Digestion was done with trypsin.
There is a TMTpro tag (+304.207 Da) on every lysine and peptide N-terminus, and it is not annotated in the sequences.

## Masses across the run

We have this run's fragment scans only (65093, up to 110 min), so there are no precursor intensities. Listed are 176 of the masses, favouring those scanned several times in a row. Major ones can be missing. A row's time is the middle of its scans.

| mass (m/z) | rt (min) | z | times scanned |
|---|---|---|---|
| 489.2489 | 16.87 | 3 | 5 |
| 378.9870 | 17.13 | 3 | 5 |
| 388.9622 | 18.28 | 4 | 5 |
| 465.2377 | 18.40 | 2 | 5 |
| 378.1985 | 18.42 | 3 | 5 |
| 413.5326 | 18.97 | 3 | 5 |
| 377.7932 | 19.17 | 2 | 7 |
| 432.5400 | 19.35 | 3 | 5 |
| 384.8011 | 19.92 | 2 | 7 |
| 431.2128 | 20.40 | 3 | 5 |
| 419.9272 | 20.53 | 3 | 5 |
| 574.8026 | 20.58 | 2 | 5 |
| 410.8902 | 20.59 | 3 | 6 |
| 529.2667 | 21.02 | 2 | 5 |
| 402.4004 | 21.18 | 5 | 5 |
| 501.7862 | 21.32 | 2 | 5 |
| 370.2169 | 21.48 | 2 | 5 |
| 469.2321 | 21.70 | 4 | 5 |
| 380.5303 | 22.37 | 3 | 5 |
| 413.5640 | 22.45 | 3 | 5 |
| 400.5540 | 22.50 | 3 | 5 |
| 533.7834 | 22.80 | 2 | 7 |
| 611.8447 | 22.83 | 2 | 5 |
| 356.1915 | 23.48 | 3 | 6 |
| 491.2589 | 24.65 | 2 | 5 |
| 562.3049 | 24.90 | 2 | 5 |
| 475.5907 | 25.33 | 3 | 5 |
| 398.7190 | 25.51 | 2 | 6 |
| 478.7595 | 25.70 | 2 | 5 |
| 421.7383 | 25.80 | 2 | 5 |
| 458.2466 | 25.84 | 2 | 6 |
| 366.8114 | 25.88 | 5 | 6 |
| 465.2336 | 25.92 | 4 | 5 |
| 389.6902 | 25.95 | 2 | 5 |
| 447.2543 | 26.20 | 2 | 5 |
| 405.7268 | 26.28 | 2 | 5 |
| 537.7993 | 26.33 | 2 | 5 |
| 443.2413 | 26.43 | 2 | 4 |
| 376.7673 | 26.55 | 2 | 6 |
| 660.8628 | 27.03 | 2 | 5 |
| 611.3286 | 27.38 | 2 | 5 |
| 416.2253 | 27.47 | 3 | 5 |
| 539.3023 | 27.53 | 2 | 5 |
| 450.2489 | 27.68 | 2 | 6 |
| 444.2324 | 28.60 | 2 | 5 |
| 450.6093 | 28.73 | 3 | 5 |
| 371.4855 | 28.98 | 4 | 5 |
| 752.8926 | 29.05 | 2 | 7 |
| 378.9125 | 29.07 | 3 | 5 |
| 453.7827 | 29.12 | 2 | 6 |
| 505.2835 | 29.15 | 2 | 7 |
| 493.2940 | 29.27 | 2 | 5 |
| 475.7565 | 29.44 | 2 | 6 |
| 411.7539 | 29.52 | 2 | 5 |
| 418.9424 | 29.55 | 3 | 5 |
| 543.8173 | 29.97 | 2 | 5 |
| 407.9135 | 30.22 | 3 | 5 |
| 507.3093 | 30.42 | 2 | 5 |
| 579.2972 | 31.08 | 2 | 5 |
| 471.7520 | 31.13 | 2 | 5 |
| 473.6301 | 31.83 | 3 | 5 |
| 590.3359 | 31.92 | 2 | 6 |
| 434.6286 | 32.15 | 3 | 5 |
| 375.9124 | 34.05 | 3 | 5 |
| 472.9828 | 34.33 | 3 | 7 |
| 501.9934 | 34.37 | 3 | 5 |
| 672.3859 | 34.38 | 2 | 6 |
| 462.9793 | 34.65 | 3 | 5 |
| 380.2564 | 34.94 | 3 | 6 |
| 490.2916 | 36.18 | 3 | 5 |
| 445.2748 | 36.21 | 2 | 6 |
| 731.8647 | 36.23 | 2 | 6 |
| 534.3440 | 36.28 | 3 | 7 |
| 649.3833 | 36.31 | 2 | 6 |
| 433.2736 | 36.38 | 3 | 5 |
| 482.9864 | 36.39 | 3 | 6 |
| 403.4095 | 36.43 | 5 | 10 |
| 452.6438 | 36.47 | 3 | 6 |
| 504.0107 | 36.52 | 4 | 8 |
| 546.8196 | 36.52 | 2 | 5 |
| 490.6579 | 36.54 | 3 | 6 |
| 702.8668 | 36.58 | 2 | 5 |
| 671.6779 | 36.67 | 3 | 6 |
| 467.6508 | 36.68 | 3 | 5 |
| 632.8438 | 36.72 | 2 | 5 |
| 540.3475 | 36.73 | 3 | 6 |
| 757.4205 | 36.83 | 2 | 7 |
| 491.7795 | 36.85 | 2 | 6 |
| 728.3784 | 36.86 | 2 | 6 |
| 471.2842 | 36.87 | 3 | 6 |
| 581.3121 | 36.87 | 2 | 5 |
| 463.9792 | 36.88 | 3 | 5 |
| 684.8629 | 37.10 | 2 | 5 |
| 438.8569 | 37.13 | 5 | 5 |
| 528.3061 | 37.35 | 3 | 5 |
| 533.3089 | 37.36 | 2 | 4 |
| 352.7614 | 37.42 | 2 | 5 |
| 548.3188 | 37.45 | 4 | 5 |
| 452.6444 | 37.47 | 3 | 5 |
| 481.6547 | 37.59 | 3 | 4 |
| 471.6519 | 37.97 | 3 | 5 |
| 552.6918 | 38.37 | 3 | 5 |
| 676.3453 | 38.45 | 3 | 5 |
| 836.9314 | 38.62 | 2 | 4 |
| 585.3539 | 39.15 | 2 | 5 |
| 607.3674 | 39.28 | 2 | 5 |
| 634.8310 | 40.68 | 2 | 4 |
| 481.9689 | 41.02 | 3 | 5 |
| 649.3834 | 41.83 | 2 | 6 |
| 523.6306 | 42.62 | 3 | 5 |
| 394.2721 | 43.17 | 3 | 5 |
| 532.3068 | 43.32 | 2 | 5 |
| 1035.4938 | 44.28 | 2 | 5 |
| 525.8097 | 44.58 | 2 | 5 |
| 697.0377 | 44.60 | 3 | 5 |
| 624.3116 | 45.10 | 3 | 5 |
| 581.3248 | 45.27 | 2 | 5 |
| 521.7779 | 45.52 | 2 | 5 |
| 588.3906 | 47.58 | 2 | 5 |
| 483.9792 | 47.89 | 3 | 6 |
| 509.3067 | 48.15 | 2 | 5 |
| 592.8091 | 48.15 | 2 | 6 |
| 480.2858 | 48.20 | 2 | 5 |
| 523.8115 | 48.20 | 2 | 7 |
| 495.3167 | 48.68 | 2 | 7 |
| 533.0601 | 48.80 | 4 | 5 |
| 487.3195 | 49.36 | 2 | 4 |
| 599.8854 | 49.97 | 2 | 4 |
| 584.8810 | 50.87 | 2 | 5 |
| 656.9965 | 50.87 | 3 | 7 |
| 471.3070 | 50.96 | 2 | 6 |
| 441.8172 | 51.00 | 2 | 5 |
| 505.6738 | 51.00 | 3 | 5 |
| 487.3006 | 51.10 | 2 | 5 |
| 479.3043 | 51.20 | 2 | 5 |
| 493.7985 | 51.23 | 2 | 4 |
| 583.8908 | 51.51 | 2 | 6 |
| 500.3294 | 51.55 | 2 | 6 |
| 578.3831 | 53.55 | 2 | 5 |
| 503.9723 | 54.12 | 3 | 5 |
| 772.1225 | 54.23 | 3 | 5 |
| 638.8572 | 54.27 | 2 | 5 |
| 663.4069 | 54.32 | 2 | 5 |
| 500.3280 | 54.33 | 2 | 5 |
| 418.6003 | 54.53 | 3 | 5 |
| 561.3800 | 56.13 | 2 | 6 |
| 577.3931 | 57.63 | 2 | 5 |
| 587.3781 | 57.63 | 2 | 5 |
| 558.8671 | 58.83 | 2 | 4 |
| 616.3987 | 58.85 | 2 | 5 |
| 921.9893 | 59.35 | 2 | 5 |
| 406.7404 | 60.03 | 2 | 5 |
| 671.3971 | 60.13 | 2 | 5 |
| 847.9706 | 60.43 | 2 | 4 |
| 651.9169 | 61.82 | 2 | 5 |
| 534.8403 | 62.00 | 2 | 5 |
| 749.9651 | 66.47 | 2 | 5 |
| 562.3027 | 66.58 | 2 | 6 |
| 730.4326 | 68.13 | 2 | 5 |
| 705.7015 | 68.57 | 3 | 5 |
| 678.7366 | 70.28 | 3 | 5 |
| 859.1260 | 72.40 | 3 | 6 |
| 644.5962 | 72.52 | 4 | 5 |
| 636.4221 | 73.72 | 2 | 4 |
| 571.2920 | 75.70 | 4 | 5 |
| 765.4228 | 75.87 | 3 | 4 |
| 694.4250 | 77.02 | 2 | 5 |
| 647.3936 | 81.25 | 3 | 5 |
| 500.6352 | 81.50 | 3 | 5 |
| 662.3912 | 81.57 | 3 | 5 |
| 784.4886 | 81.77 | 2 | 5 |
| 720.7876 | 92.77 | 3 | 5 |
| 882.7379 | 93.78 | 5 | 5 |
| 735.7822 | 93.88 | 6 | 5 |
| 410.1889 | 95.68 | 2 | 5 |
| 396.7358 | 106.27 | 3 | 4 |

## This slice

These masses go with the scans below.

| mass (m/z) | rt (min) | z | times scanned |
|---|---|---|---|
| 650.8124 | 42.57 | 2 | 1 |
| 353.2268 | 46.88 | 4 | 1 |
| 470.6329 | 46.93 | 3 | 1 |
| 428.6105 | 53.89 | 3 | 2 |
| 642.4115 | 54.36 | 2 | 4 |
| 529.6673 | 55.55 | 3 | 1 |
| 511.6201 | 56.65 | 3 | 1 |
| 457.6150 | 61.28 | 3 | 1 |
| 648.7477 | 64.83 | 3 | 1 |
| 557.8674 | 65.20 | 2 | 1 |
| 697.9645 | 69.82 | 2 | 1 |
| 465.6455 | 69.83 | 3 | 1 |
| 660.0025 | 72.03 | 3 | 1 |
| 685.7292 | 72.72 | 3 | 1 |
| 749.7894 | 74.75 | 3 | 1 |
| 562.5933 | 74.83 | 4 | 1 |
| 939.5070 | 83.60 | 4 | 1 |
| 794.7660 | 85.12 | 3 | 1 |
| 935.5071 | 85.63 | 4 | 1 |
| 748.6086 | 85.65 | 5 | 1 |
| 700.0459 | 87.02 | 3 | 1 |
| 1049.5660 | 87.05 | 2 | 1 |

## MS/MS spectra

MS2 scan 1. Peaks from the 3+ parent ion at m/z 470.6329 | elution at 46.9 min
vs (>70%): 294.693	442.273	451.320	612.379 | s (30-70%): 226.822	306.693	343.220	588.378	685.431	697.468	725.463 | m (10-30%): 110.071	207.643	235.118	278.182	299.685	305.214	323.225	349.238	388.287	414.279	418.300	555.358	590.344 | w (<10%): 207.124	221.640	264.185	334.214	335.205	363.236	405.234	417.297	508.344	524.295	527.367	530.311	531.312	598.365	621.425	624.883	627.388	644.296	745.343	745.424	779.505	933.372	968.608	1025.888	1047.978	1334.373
Potential peptides:
* HLGIPHK (prob. 99%)
What each peak is: 451.320 -> y_1, 588.378 -> y_2, 294.693 -> y_2++, 685.431 -> y_3, 343.220 -> y_3++, 442.273 -> b_1, 221.640 -> b_1++, 555.358 -> b_2, 278.182 -> b_2++, 612.379 -> b_3, 306.693 -> b_3++, 725.463 -> b_4, 363.236 -> b_4++, 414.279 -> a_1, 527.367 -> a_2, 697.468 -> a_4, 207.124 -> internal PH-CO, 235.118 -> internal PH, 110.071 -> imm H, 305.214 -> tag ion

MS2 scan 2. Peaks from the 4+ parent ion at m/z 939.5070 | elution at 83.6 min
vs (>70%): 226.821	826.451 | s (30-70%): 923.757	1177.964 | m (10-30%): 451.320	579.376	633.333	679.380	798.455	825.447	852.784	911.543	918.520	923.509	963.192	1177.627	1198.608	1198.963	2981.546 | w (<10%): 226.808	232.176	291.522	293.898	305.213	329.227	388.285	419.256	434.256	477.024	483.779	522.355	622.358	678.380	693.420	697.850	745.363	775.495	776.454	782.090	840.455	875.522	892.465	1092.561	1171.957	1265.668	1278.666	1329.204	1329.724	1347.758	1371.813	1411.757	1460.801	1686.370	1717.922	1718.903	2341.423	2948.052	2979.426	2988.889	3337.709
Potential peptides:
* NMFIRPSDEELAGFKPDFIVM(+15.99)NGAK (prob. 90%)
What each peak is: 451.320 -> y_1, 522.355 -> y_2, 579.376 -> y_3, 693.420 -> y_4, 840.455 -> y_5, 1411.757 -> y_10, 419.256 -> b_1, 483.779 -> b_5++, 1265.668 -> b_8, 633.333 -> b_8++, 697.850 -> b_9++, 782.090 -> b_15+++, 1278.666 -> b_17++, 852.784 -> b_17+++, 776.454 -> y_5-CH4SO, 875.522 -> y_6-CH4SO, 1347.758 -> y_10-CH4SO, 923.509 -> prec-CH4SO++++, 305.213 -> tag ion, 923.757 -> prec-CH4SO++++ M+1

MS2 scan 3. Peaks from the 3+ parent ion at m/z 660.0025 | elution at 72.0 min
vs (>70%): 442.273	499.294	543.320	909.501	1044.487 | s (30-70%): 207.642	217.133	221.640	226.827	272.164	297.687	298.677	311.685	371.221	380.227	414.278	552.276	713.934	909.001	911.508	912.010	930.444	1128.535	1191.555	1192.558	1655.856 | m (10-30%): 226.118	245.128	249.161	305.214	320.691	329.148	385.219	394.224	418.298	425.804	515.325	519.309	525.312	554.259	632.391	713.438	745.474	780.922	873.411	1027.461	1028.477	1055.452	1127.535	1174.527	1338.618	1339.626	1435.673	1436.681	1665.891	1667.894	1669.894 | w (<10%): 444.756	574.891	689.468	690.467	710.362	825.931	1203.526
Potential peptides:
* HTPFFNGYRPQFY (prob. 99%)
What each peak is: 329.148 -> y_2, 554.259 -> y_4, 710.362 -> y_5, 930.444 -> y_7, 1044.487 -> y_8, 1191.555 -> y_9, 1338.618 -> y_10, 1435.673 -> y_11, 442.273 -> b_1, 221.640 -> b_1++, 543.320 -> b_2, 272.164 -> b_2++, 320.691 -> b_3++, 394.224 -> b_4++, 1027.461 -> y_8-NH3, 1174.527 -> y_9-NH3, 525.312 -> b_2-H2O, 311.685 -> b_3-H2O++, 385.219 -> b_4-H2O++, 414.278 -> a_1, 515.325 -> a_2, 305.214 -> tag ion, 1192.558 -> y_9 M+1, 1339.626 -> y_10 M+1, 1436.681 -> y_11 M+1

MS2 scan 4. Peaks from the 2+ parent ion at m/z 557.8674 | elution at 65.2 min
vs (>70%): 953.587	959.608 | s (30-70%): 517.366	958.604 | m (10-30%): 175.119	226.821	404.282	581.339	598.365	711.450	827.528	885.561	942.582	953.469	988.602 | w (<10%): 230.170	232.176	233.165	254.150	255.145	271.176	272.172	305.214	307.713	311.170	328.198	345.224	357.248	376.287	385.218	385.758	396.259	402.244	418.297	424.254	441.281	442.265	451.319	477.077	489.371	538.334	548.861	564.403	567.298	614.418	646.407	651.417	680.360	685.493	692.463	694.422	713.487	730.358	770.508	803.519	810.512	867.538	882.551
Potential peptides:
* VLPVGGIR (prob. 99%)
What each peak is: 175.119 -> y_1, 345.224 -> y_3, 402.244 -> y_4, 598.365 -> y_6, 711.450 -> y_7, 404.282 -> b_1, 517.366 -> b_2, 614.418 -> b_3, 713.487 -> b_4, 770.508 -> b_5, 827.528 -> b_6, 271.176 -> y_2-NH3, 328.198 -> y_3-NH3, 385.218 -> y_4-NH3, 581.339 -> y_6-NH3, 694.422 -> y_7-NH3, 376.287 -> a_1, 489.371 -> a_2, 685.493 -> a_4, 548.861 -> prec-H2O++, 254.150 -> internal PVG, 311.170 -> internal PVGG, 424.254 -> internal PVGGI, 305.214 -> tag ion

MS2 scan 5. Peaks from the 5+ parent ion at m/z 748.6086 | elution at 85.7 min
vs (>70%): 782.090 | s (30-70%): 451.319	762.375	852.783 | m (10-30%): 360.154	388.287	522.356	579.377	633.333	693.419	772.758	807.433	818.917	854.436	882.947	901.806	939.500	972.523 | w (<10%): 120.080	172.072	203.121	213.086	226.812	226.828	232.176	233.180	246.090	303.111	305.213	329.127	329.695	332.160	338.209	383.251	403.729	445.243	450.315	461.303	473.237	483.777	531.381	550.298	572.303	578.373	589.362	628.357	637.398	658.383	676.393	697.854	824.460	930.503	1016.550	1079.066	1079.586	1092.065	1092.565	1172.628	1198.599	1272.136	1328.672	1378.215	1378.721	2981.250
Against scan 2, this peptide measures about 15.99 Da lighter. Recurring here: scan 2's b_8++, b_9++, b_15+++, b_17+++, y_1, y_2, y_3 and y_4. Shifted by that mass: that scan's y_5 to 824.460.
Potential peptides:
* NMFIRPSDEELAGFKPDFIVMNGAK (prob. 99%)
What each peak is: 451.319 -> y_1, 522.356 -> y_2, 579.377 -> y_3, 693.419 -> y_4, 824.460 -> y_5, 550.298 -> b_2, 483.777 -> b_5++, 633.333 -> b_8++, 697.854 -> b_9++, 762.375 -> b_10++, 818.917 -> b_11++, 854.436 -> b_12++, 882.947 -> b_13++, 1172.628 -> b_15++, 782.090 -> b_15+++, 852.783 -> b_17+++, 901.806 -> b_18+++, 939.500 -> b_19+++, 972.523 -> b_20+++, 676.393 -> y_4-NH3, 807.433 -> y_5-NH3, 1378.721 -> y_10-NH3, 172.072 -> internal NG, 213.086 -> internal PD, 246.090 -> internal MN, 303.111 -> internal MNG, 360.154 -> internal PDF, 473.237 -> internal PDFI, 572.303 -> internal PDFIV, 637.398 -> internal GFK, 120.080 -> imm F, 305.213 -> tag ion

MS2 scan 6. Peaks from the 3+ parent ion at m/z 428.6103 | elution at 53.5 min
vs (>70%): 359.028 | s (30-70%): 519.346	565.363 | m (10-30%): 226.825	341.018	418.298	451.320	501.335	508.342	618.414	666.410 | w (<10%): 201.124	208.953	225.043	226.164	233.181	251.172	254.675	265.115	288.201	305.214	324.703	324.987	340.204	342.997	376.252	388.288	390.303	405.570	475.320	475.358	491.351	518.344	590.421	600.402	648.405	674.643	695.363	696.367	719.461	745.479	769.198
Potential peptides:
* LTVTGGK (prob. 99%)
What each peak is: 451.320 -> y_1, 226.164 -> y_1++, 508.342 -> y_2, 254.675 -> y_2++, 565.363 -> y_3, 666.410 -> y_4, 418.298 -> b_1, 519.346 -> b_2, 618.414 -> b_3, 719.461 -> b_4, 648.405 -> y_4-H2O, 324.703 -> y_4-H2O++, 501.335 -> b_2-H2O, 600.402 -> b_3-H2O, 390.303 -> a_1, 491.351 -> a_2, 590.421 -> a_3, 201.124 -> internal TV, 305.214 -> tag ion

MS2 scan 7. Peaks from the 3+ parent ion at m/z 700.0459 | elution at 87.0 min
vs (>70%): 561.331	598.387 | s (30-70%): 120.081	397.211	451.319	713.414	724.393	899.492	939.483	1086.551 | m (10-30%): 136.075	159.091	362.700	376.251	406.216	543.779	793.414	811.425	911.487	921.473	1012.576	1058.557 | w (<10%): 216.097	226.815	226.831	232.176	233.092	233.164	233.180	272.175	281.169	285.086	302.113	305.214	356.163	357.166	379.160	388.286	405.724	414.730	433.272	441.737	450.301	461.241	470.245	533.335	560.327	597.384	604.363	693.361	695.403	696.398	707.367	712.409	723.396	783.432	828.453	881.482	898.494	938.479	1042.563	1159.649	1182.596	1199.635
Potential peptides:
* AGQYSQFIWDFK (prob. 99%)
What each peak is: 451.319 -> y_1, 598.387 -> y_2, 713.414 -> y_3, 899.492 -> y_4, 1012.576 -> y_5, 1159.649 -> y_6, 376.251 -> b_1, 433.272 -> b_2, 561.331 -> b_3, 724.393 -> b_4, 811.425 -> b_5, 939.483 -> b_6, 1086.551 -> b_7, 1199.635 -> b_8, 695.403 -> y_3-H2O, 881.482 -> y_4-H2O, 441.737 -> y_4-NH3++, 707.367 -> b_4-NH3, 793.414 -> b_5-H2O, 921.473 -> b_6-H2O, 533.335 -> a_3, 696.398 -> a_4, 783.432 -> a_5, 911.487 -> a_6, 1058.557 -> a_7, 216.097 -> internal SQ, 302.113 -> internal WD, 379.160 -> internal QYS, 120.081 -> imm F, 136.075 -> imm Y, 159.091 -> imm W, 305.214 -> tag ion

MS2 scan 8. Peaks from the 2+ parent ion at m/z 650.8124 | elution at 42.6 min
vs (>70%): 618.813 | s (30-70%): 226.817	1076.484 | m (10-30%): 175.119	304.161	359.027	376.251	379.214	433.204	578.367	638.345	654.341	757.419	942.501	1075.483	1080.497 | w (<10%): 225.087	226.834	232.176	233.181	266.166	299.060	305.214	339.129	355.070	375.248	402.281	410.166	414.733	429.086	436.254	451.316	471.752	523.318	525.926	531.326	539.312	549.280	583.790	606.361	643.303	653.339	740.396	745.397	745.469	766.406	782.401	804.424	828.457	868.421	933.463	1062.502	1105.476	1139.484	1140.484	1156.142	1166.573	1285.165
Potential peptides:
* MGIM(+15.99)DEER (prob. 90%)
What each peak is: 175.119 -> y_1, 304.161 -> y_2, 433.204 -> y_3, 436.254 -> b_1, 606.361 -> b_3, 868.421 -> b_5, 339.129 -> y_5-H2O++, 804.424 -> b_5-CH4SO, 933.463 -> b_6-CH4SO, 1062.502 -> b_7-CH4SO, 578.367 -> a_3, 618.813 -> prec-CH4SO++, 305.214 -> tag ion

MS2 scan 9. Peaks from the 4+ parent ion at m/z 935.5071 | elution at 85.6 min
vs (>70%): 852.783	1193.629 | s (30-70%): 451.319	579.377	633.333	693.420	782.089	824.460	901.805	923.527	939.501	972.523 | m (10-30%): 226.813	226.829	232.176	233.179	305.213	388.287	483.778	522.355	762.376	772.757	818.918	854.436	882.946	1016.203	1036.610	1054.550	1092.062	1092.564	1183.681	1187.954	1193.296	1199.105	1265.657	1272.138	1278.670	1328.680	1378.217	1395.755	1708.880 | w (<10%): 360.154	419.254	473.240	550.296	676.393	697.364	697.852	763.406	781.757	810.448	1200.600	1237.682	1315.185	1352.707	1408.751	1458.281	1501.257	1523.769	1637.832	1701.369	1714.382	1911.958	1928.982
Same neutral mass as scan 5, in a different charge state and at about the same time. Recurring here: that scan's b_18+++, b_19+++, b_20+++, y_1, y_2, y_3, y_4 and y_5.
Potential peptides:
* NMFIRPSDEELAGFKPDFIVMNGAK (prob. 99%)
What each peak is: 451.319 -> y_1, 522.355 -> y_2, 579.377 -> y_3, 693.420 -> y_4, 824.460 -> y_5, 923.527 -> y_6, 1036.610 -> y_7, 1183.681 -> y_8, 1395.755 -> y_10, 1237.682 -> y_17++, 419.254 -> b_1, 550.296 -> b_2, 697.364 -> b_3, 810.448 -> b_4, 483.778 -> b_5++, 1265.657 -> b_8, 633.333 -> b_8++, 697.852 -> b_9++, 762.376 -> b_10++, 818.918 -> b_11++, 854.436 -> b_12++, 882.946 -> b_13++, 1911.958 -> b_14, 782.089 -> b_15+++, 1278.670 -> b_17++, 852.783 -> b_17+++, 901.805 -> b_18+++, 1408.751 -> b_19++, 939.501 -> b_19+++, 1458.281 -> b_20++, 972.523 -> b_20+++, 1016.203 -> b_21+++, 676.393 -> y_4-NH3, 360.154 -> internal PDF, 473.240 -> internal PDFI, 305.213 -> tag ion

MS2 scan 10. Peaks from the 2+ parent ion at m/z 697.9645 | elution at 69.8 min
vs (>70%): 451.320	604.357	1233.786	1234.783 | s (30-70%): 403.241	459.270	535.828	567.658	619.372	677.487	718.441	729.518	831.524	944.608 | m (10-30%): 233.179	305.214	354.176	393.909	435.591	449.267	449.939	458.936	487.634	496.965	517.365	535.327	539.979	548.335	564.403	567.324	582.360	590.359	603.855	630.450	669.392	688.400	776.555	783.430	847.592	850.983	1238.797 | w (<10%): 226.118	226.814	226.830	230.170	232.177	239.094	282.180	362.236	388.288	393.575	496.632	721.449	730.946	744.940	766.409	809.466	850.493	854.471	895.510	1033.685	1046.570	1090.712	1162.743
Potential peptides:
* GSVAVLIK (prob. 99%)
What each peak is: 451.320 -> y_1, 564.403 -> y_2, 677.487 -> y_3, 776.555 -> y_4, 847.592 -> y_5, 1033.685 -> y_7, 362.236 -> b_1, 449.267 -> b_2, 548.335 -> b_3, 619.372 -> b_4, 718.441 -> b_5, 831.524 -> b_6, 944.608 -> b_7, 305.214 -> tag ion
Likely also present: VILVPGAQSAEAAQK [z=3] - 517.365 -> b_2, 630.450 -> b_3, 721.449 -> y_4, 729.518 -> b_4, 850.493 -> y_5

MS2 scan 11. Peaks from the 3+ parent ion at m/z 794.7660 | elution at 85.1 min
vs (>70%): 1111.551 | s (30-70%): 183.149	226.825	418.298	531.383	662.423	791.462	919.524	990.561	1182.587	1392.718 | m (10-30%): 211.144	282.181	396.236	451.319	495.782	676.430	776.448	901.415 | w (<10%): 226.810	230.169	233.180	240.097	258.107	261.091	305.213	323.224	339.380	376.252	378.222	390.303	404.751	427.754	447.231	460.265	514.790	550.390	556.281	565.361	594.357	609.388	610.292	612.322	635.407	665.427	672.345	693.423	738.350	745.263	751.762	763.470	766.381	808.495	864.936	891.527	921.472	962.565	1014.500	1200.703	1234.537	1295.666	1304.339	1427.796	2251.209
Potential peptides:
* ILMEQAPIAPIYQYTNGR (prob. 99%)
What each peak is: 447.231 -> y_4, 610.292 -> y_5, 738.350 -> y_6, 901.415 -> y_7, 1014.500 -> y_8, 1111.551 -> y_9, 556.281 -> y_9++, 1182.587 -> y_10, 1295.666 -> y_11, 1392.718 -> y_12, 418.298 -> b_1, 531.383 -> b_2, 662.423 -> b_3, 791.462 -> b_4, 919.524 -> b_5, 990.561 -> b_6, 1200.703 -> b_8, 390.303 -> a_1, 763.470 -> a_4, 891.527 -> a_5, 962.565 -> a_6, 183.149 -> internal PI-CO, 211.144 -> internal PI, 240.097 -> internal EQ-H2O, 258.107 -> internal EQ, 261.091 -> internal ME, 282.181 -> internal API, 766.381 -> internal PIYQYT, 305.213 -> tag ion

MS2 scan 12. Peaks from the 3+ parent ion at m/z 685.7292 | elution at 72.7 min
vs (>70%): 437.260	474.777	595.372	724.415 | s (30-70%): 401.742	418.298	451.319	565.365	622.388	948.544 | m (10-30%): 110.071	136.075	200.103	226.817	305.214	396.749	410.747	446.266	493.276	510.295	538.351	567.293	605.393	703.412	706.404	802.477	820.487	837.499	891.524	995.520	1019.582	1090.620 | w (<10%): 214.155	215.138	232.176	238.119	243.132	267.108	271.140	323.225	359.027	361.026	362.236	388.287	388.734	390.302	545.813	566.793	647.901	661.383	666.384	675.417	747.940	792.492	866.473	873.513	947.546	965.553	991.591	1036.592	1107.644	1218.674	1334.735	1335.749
Potential peptides:
* IFGPTAGAAQLEGSK (prob. 99%)
What each peak is: 451.319 -> y_1, 538.351 -> y_2, 595.372 -> y_3, 724.415 -> y_4, 837.499 -> y_5, 965.553 -> y_6, 1036.592 -> y_7, 418.298 -> b_1, 565.365 -> b_2, 622.388 -> b_3, 820.487 -> b_5, 891.524 -> b_6, 948.544 -> b_7, 1019.582 -> b_8, 1090.620 -> b_9, 1218.674 -> b_10, 706.404 -> y_4-H2O, 947.546 -> y_6-H2O, 802.477 -> b_5-H2O, 873.513 -> b_6-H2O, 390.302 -> a_1, 792.492 -> a_5, 991.591 -> a_8, 200.103 -> internal AQ, 215.138 -> internal LE-CO, 243.132 -> internal LE, 271.140 -> internal AAQ, 305.214 -> tag ion

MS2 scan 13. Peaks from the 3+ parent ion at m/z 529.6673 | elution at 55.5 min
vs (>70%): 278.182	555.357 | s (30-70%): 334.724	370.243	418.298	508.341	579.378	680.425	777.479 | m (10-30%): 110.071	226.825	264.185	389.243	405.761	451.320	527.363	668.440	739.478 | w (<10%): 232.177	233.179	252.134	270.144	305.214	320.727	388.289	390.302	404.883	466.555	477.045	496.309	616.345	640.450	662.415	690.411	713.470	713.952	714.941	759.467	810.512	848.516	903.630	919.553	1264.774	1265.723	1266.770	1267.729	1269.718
Potential peptides:
* LHIAAPTAGK (prob. 99%)
What each peak is: 451.320 -> y_1, 508.341 -> y_2, 579.378 -> y_3, 680.425 -> y_4, 777.479 -> y_5, 389.243 -> y_5++, 848.516 -> y_6, 919.553 -> y_7, 418.298 -> b_1, 555.357 -> b_2, 278.182 -> b_2++, 668.440 -> b_3, 334.724 -> b_3++, 739.478 -> b_4, 370.243 -> b_4++, 810.512 -> b_5, 405.761 -> b_5++, 662.415 -> y_4-H2O, 759.467 -> y_5-H2O, 390.302 -> a_1, 527.363 -> a_2, 640.450 -> a_3, 252.134 -> internal APT-H2O, 270.144 -> internal APT, 110.071 -> imm H, 305.214 -> tag ion

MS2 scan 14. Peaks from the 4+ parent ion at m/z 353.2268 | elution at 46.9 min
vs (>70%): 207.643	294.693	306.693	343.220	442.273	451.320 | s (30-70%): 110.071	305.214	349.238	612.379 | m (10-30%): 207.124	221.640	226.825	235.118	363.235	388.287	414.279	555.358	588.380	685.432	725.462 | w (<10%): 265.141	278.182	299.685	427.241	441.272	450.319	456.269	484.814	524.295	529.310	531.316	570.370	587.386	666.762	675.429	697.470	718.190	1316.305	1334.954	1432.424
The same neutral mass as scan 1, in a different charge state and at about the same time. Recurring here: scan 1's b_3++, b_4, b_4++, y_1, y_2, y_2++, y_3 and y_3++.
Potential peptides:
* HLGIPHK (prob. 99%)
What each peak is: 451.320 -> y_1, 588.380 -> y_2, 294.693 -> y_2++, 685.432 -> y_3, 343.220 -> y_3++, 484.814 -> y_6++, 442.273 -> b_1, 221.640 -> b_1++, 555.358 -> b_2, 278.182 -> b_2++, 612.379 -> b_3, 306.693 -> b_3++, 725.462 -> b_4, 363.235 -> b_4++, 570.370 -> y_2-H2O, 414.279 -> a_1, 697.470 -> a_4, 207.124 -> internal PH-CO, 235.118 -> internal PH, 110.071 -> imm H, 305.214 -> tag ion

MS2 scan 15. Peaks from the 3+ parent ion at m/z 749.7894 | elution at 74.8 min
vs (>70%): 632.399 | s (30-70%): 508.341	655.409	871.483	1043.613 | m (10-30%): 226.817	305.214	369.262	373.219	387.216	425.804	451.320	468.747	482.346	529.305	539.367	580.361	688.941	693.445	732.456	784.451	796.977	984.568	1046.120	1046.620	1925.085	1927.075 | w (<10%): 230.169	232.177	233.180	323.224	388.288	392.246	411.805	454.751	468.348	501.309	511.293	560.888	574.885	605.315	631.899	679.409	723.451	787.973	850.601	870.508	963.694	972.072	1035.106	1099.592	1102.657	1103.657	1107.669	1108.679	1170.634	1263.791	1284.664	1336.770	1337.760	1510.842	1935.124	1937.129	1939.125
Potential peptides:
* KLLNADISEFGK (prob. 99%)
What each peak is: 451.320 -> y_1, 508.341 -> y_2, 655.409 -> y_3, 784.451 -> y_4, 871.483 -> y_5, 984.568 -> y_6, 1099.592 -> y_7, 1170.634 -> y_8, 1284.664 -> y_9, 1510.842 -> y_11, 369.262 -> b_1++, 850.601 -> b_2, 425.804 -> b_2++, 482.346 -> b_3++, 539.367 -> b_4++, 574.885 -> b_5++, 1263.791 -> b_6, 632.399 -> b_6++, 688.941 -> b_7++, 732.456 -> b_8++, 796.977 -> b_9++, 870.508 -> b_10++, 723.451 -> b_8-H2O++, 787.973 -> b_9-H2O++, 305.214 -> tag ion

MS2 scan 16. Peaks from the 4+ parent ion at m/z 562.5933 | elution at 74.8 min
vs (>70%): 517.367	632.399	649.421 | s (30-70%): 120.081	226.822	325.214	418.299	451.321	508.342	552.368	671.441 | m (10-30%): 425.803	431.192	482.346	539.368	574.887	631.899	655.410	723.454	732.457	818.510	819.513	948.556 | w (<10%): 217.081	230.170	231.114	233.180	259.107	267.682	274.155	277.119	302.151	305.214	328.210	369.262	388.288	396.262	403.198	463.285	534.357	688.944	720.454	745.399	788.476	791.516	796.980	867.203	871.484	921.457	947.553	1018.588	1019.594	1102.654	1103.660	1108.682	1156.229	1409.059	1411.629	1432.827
Same neutral mass as scan 15, in a different charge state and at about the same time. Shared peaks include that scan's b_6++, b_7++, b_8++, b_9++, y_1, y_2, y_3 and y_5.
Potential peptides:
* KLLNADISEFGK (prob. 99%)
What each peak is: 451.321 -> y_1, 508.342 -> y_2, 655.410 -> y_3, 328.210 -> y_3++, 871.484 -> y_5, 369.262 -> b_1++, 425.803 -> b_2++, 482.346 -> b_3++, 539.368 -> b_4++, 574.887 -> b_5++, 632.399 -> b_6++, 688.944 -> b_7++, 732.457 -> b_8++, 796.980 -> b_9++, 723.454 -> b_8-H2O++, 217.081 -> internal SE, 259.107 -> internal EF-H2O, 277.119 -> internal EF, 120.081 -> imm F, 305.214 -> tag ion

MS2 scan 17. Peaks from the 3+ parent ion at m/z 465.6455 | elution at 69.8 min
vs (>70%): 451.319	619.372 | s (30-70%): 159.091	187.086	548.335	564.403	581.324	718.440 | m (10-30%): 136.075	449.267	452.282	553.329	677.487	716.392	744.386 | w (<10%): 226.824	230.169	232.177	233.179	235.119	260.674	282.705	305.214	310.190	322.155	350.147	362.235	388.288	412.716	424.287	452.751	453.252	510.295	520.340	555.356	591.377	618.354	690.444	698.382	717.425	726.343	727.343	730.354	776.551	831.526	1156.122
Same neutral mass as scan 10, in a different charge state and at about the same time. The peaks in common include that scan's b_3, b_4, b_5, b_6, y_1, y_2, y_3 and y_4.
Potential peptides:
* GSVAVLIK (prob. 99%)
What each peak is: 451.319 -> y_1, 564.403 -> y_2, 282.705 -> y_2++, 677.487 -> y_3, 776.551 -> y_4, 362.235 -> b_1, 449.267 -> b_2, 548.335 -> b_3, 619.372 -> b_4, 718.440 -> b_5, 831.526 -> b_6, 520.340 -> a_3, 591.377 -> a_4, 690.444 -> a_5, 305.214 -> tag ion

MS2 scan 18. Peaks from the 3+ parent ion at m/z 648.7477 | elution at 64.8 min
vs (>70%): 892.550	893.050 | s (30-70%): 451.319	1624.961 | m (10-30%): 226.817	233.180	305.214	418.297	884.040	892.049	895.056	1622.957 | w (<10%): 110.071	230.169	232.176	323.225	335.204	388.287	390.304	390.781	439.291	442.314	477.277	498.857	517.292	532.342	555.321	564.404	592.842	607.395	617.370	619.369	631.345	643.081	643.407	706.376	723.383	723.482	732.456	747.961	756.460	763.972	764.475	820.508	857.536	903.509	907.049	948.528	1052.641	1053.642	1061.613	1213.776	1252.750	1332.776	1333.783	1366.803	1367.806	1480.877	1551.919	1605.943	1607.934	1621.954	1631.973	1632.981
Potential peptides:
* INSLSEIKK (prob. 99%)
What each peak is: 451.319 -> y_1, 442.314 -> y_2++, 498.857 -> y_3++, 763.972 -> y_8++, 418.297 -> b_1, 532.342 -> b_2, 619.369 -> b_3, 732.456 -> b_4, 948.528 -> b_6, 1061.613 -> b_7, 390.304 -> a_1, 305.214 -> tag ion, 764.475 -> y_8++ M+1

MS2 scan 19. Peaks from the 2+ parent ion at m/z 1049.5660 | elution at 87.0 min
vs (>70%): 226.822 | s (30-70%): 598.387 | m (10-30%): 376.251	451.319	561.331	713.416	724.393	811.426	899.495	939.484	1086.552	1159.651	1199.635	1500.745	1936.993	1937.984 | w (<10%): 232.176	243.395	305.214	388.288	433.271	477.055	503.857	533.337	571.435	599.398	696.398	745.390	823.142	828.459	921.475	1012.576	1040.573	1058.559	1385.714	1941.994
The same neutral mass as scan 7, at another charge and at about the same time. The peaks in common include that scan's b_7, b_8, y_1, y_2, y_3, y_4, y_5 and y_6.
Potential peptides:
* AGQYSQFIWDFK (prob. 99%)
What each peak is: 451.319 -> y_1, 598.387 -> y_2, 713.416 -> y_3, 899.495 -> y_4, 1012.576 -> y_5, 1159.651 -> y_6, 376.251 -> b_1, 433.271 -> b_2, 561.331 -> b_3, 724.393 -> b_4, 811.426 -> b_5, 939.484 -> b_6, 1086.552 -> b_7, 1199.635 -> b_8, 1385.714 -> b_9, 1500.745 -> b_10, 921.475 -> b_6-H2O, 533.337 -> a_3, 696.398 -> a_4, 1058.559 -> a_7, 305.214 -> tag ion

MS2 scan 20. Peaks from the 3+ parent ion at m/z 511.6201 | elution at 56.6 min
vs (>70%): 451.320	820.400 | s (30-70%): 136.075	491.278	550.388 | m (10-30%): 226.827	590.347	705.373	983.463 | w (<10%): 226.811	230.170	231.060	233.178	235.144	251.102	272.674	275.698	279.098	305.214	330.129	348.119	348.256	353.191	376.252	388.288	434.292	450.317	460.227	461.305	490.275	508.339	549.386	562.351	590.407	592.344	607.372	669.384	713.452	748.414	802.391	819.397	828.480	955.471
Potential peptides:
* ADVDDYVK (prob. 99%)
What each peak is: 451.320 -> y_1, 550.388 -> y_2, 275.698 -> y_2++, 713.452 -> y_3, 828.480 -> y_4, 376.252 -> b_1, 491.278 -> b_2, 590.347 -> b_3, 705.373 -> b_4, 820.400 -> b_5, 983.463 -> b_6, 434.292 -> y_1-NH3, 802.391 -> b_5-H2O, 348.256 -> a_1, 562.351 -> a_3, 955.471 -> a_6, 231.060 -> internal DD, 251.102 -> internal DY-CO, 279.098 -> internal DY, 330.129 -> internal DVD, 136.075 -> imm Y, 305.214 -> tag ion

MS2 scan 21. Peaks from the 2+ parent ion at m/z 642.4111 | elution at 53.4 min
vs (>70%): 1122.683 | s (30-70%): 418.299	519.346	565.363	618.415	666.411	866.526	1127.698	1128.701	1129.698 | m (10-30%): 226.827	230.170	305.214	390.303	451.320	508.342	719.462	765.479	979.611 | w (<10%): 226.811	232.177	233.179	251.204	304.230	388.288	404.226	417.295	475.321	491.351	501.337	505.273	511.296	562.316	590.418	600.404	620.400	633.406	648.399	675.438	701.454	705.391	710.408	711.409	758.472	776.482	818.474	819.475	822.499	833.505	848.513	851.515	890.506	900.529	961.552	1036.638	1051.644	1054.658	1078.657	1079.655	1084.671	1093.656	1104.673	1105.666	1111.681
The same neutral mass as scan 6, in a different charge state and at about the same time. Shared peaks include scan 6's b_1, b_2, b_3, b_4, y_1, y_2, y_3 and y_4.
Potential peptides:
* LTVTGGK (prob. 99%)
What each peak is: 451.320 -> y_1, 508.342 -> y_2, 565.363 -> y_3, 666.411 -> y_4, 765.479 -> y_5, 866.526 -> y_6, 418.299 -> b_1, 519.346 -> b_2, 618.415 -> b_3, 719.462 -> b_4, 776.482 -> b_5, 833.505 -> b_6, 648.399 -> y_4-H2O, 848.513 -> y_6-H2O, 501.337 -> b_2-H2O, 600.404 -> b_3-H2O, 701.454 -> b_4-H2O, 758.472 -> b_5-H2O, 390.303 -> a_1, 491.351 -> a_2, 590.418 -> a_3, 633.406 -> prec-H2O++, 305.214 -> tag ion

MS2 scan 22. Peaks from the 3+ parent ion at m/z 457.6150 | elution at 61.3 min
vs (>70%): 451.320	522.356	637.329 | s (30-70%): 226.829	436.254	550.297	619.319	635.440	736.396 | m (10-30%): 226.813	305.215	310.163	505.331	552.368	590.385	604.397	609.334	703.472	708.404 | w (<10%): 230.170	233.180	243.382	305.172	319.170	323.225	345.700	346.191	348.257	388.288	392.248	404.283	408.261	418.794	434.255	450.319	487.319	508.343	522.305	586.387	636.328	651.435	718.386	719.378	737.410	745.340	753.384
Potential peptides:
* MNSVLAK (prob. 99%)
What each peak is: 451.320 -> y_1, 522.356 -> y_2, 635.440 -> y_3, 436.254 -> b_1, 550.297 -> b_2, 637.329 -> b_3, 736.396 -> b_4, 505.331 -> y_2-NH3, 619.319 -> b_3-H2O, 718.386 -> b_4-H2O, 719.378 -> b_4-NH3, 408.261 -> a_1, 522.305 -> a_2, 609.334 -> a_3, 708.404 -> a_4, 305.215 -> tag ion

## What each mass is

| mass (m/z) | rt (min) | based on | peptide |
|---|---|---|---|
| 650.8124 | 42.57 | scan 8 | MGIM(+15.99)DEER |
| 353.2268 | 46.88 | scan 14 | HLGIPHK |
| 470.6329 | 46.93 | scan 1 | HLGIPHK |
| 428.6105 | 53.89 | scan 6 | LTVTGGK |
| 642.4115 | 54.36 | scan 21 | LTVTGGK |
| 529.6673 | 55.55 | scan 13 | LHIAAPTAGK |
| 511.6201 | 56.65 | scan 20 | ADVDDYVK |
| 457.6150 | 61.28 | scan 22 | MNSVLAK |
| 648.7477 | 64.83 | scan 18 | INSLSEIKK |
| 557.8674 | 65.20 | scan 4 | VLPVGGIR |
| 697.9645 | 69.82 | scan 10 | GSVAVLIK |
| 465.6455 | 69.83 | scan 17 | GSVAVLIK |
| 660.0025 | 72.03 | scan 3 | HTPFFNGYRPQFY |
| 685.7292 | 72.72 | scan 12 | IFGPTAGAAQLEGSK |
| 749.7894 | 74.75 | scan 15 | KLLNADISEFGK |
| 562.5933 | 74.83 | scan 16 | KLLNADISEFGK |
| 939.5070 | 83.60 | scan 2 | NMFIRPSDEELAGFKPDFIVM(+15.99)NGAK |
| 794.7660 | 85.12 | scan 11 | ILMEQAPIAPIYQYTNGR |
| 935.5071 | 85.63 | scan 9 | NMFIRPSDEELAGFKPDFIVMNGAK |
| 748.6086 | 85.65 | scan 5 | NMFIRPSDEELAGFKPDFIVMNGAK |
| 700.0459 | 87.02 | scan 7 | AGQYSQFIWDFK |
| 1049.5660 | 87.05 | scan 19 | AGQYSQFIWDFK |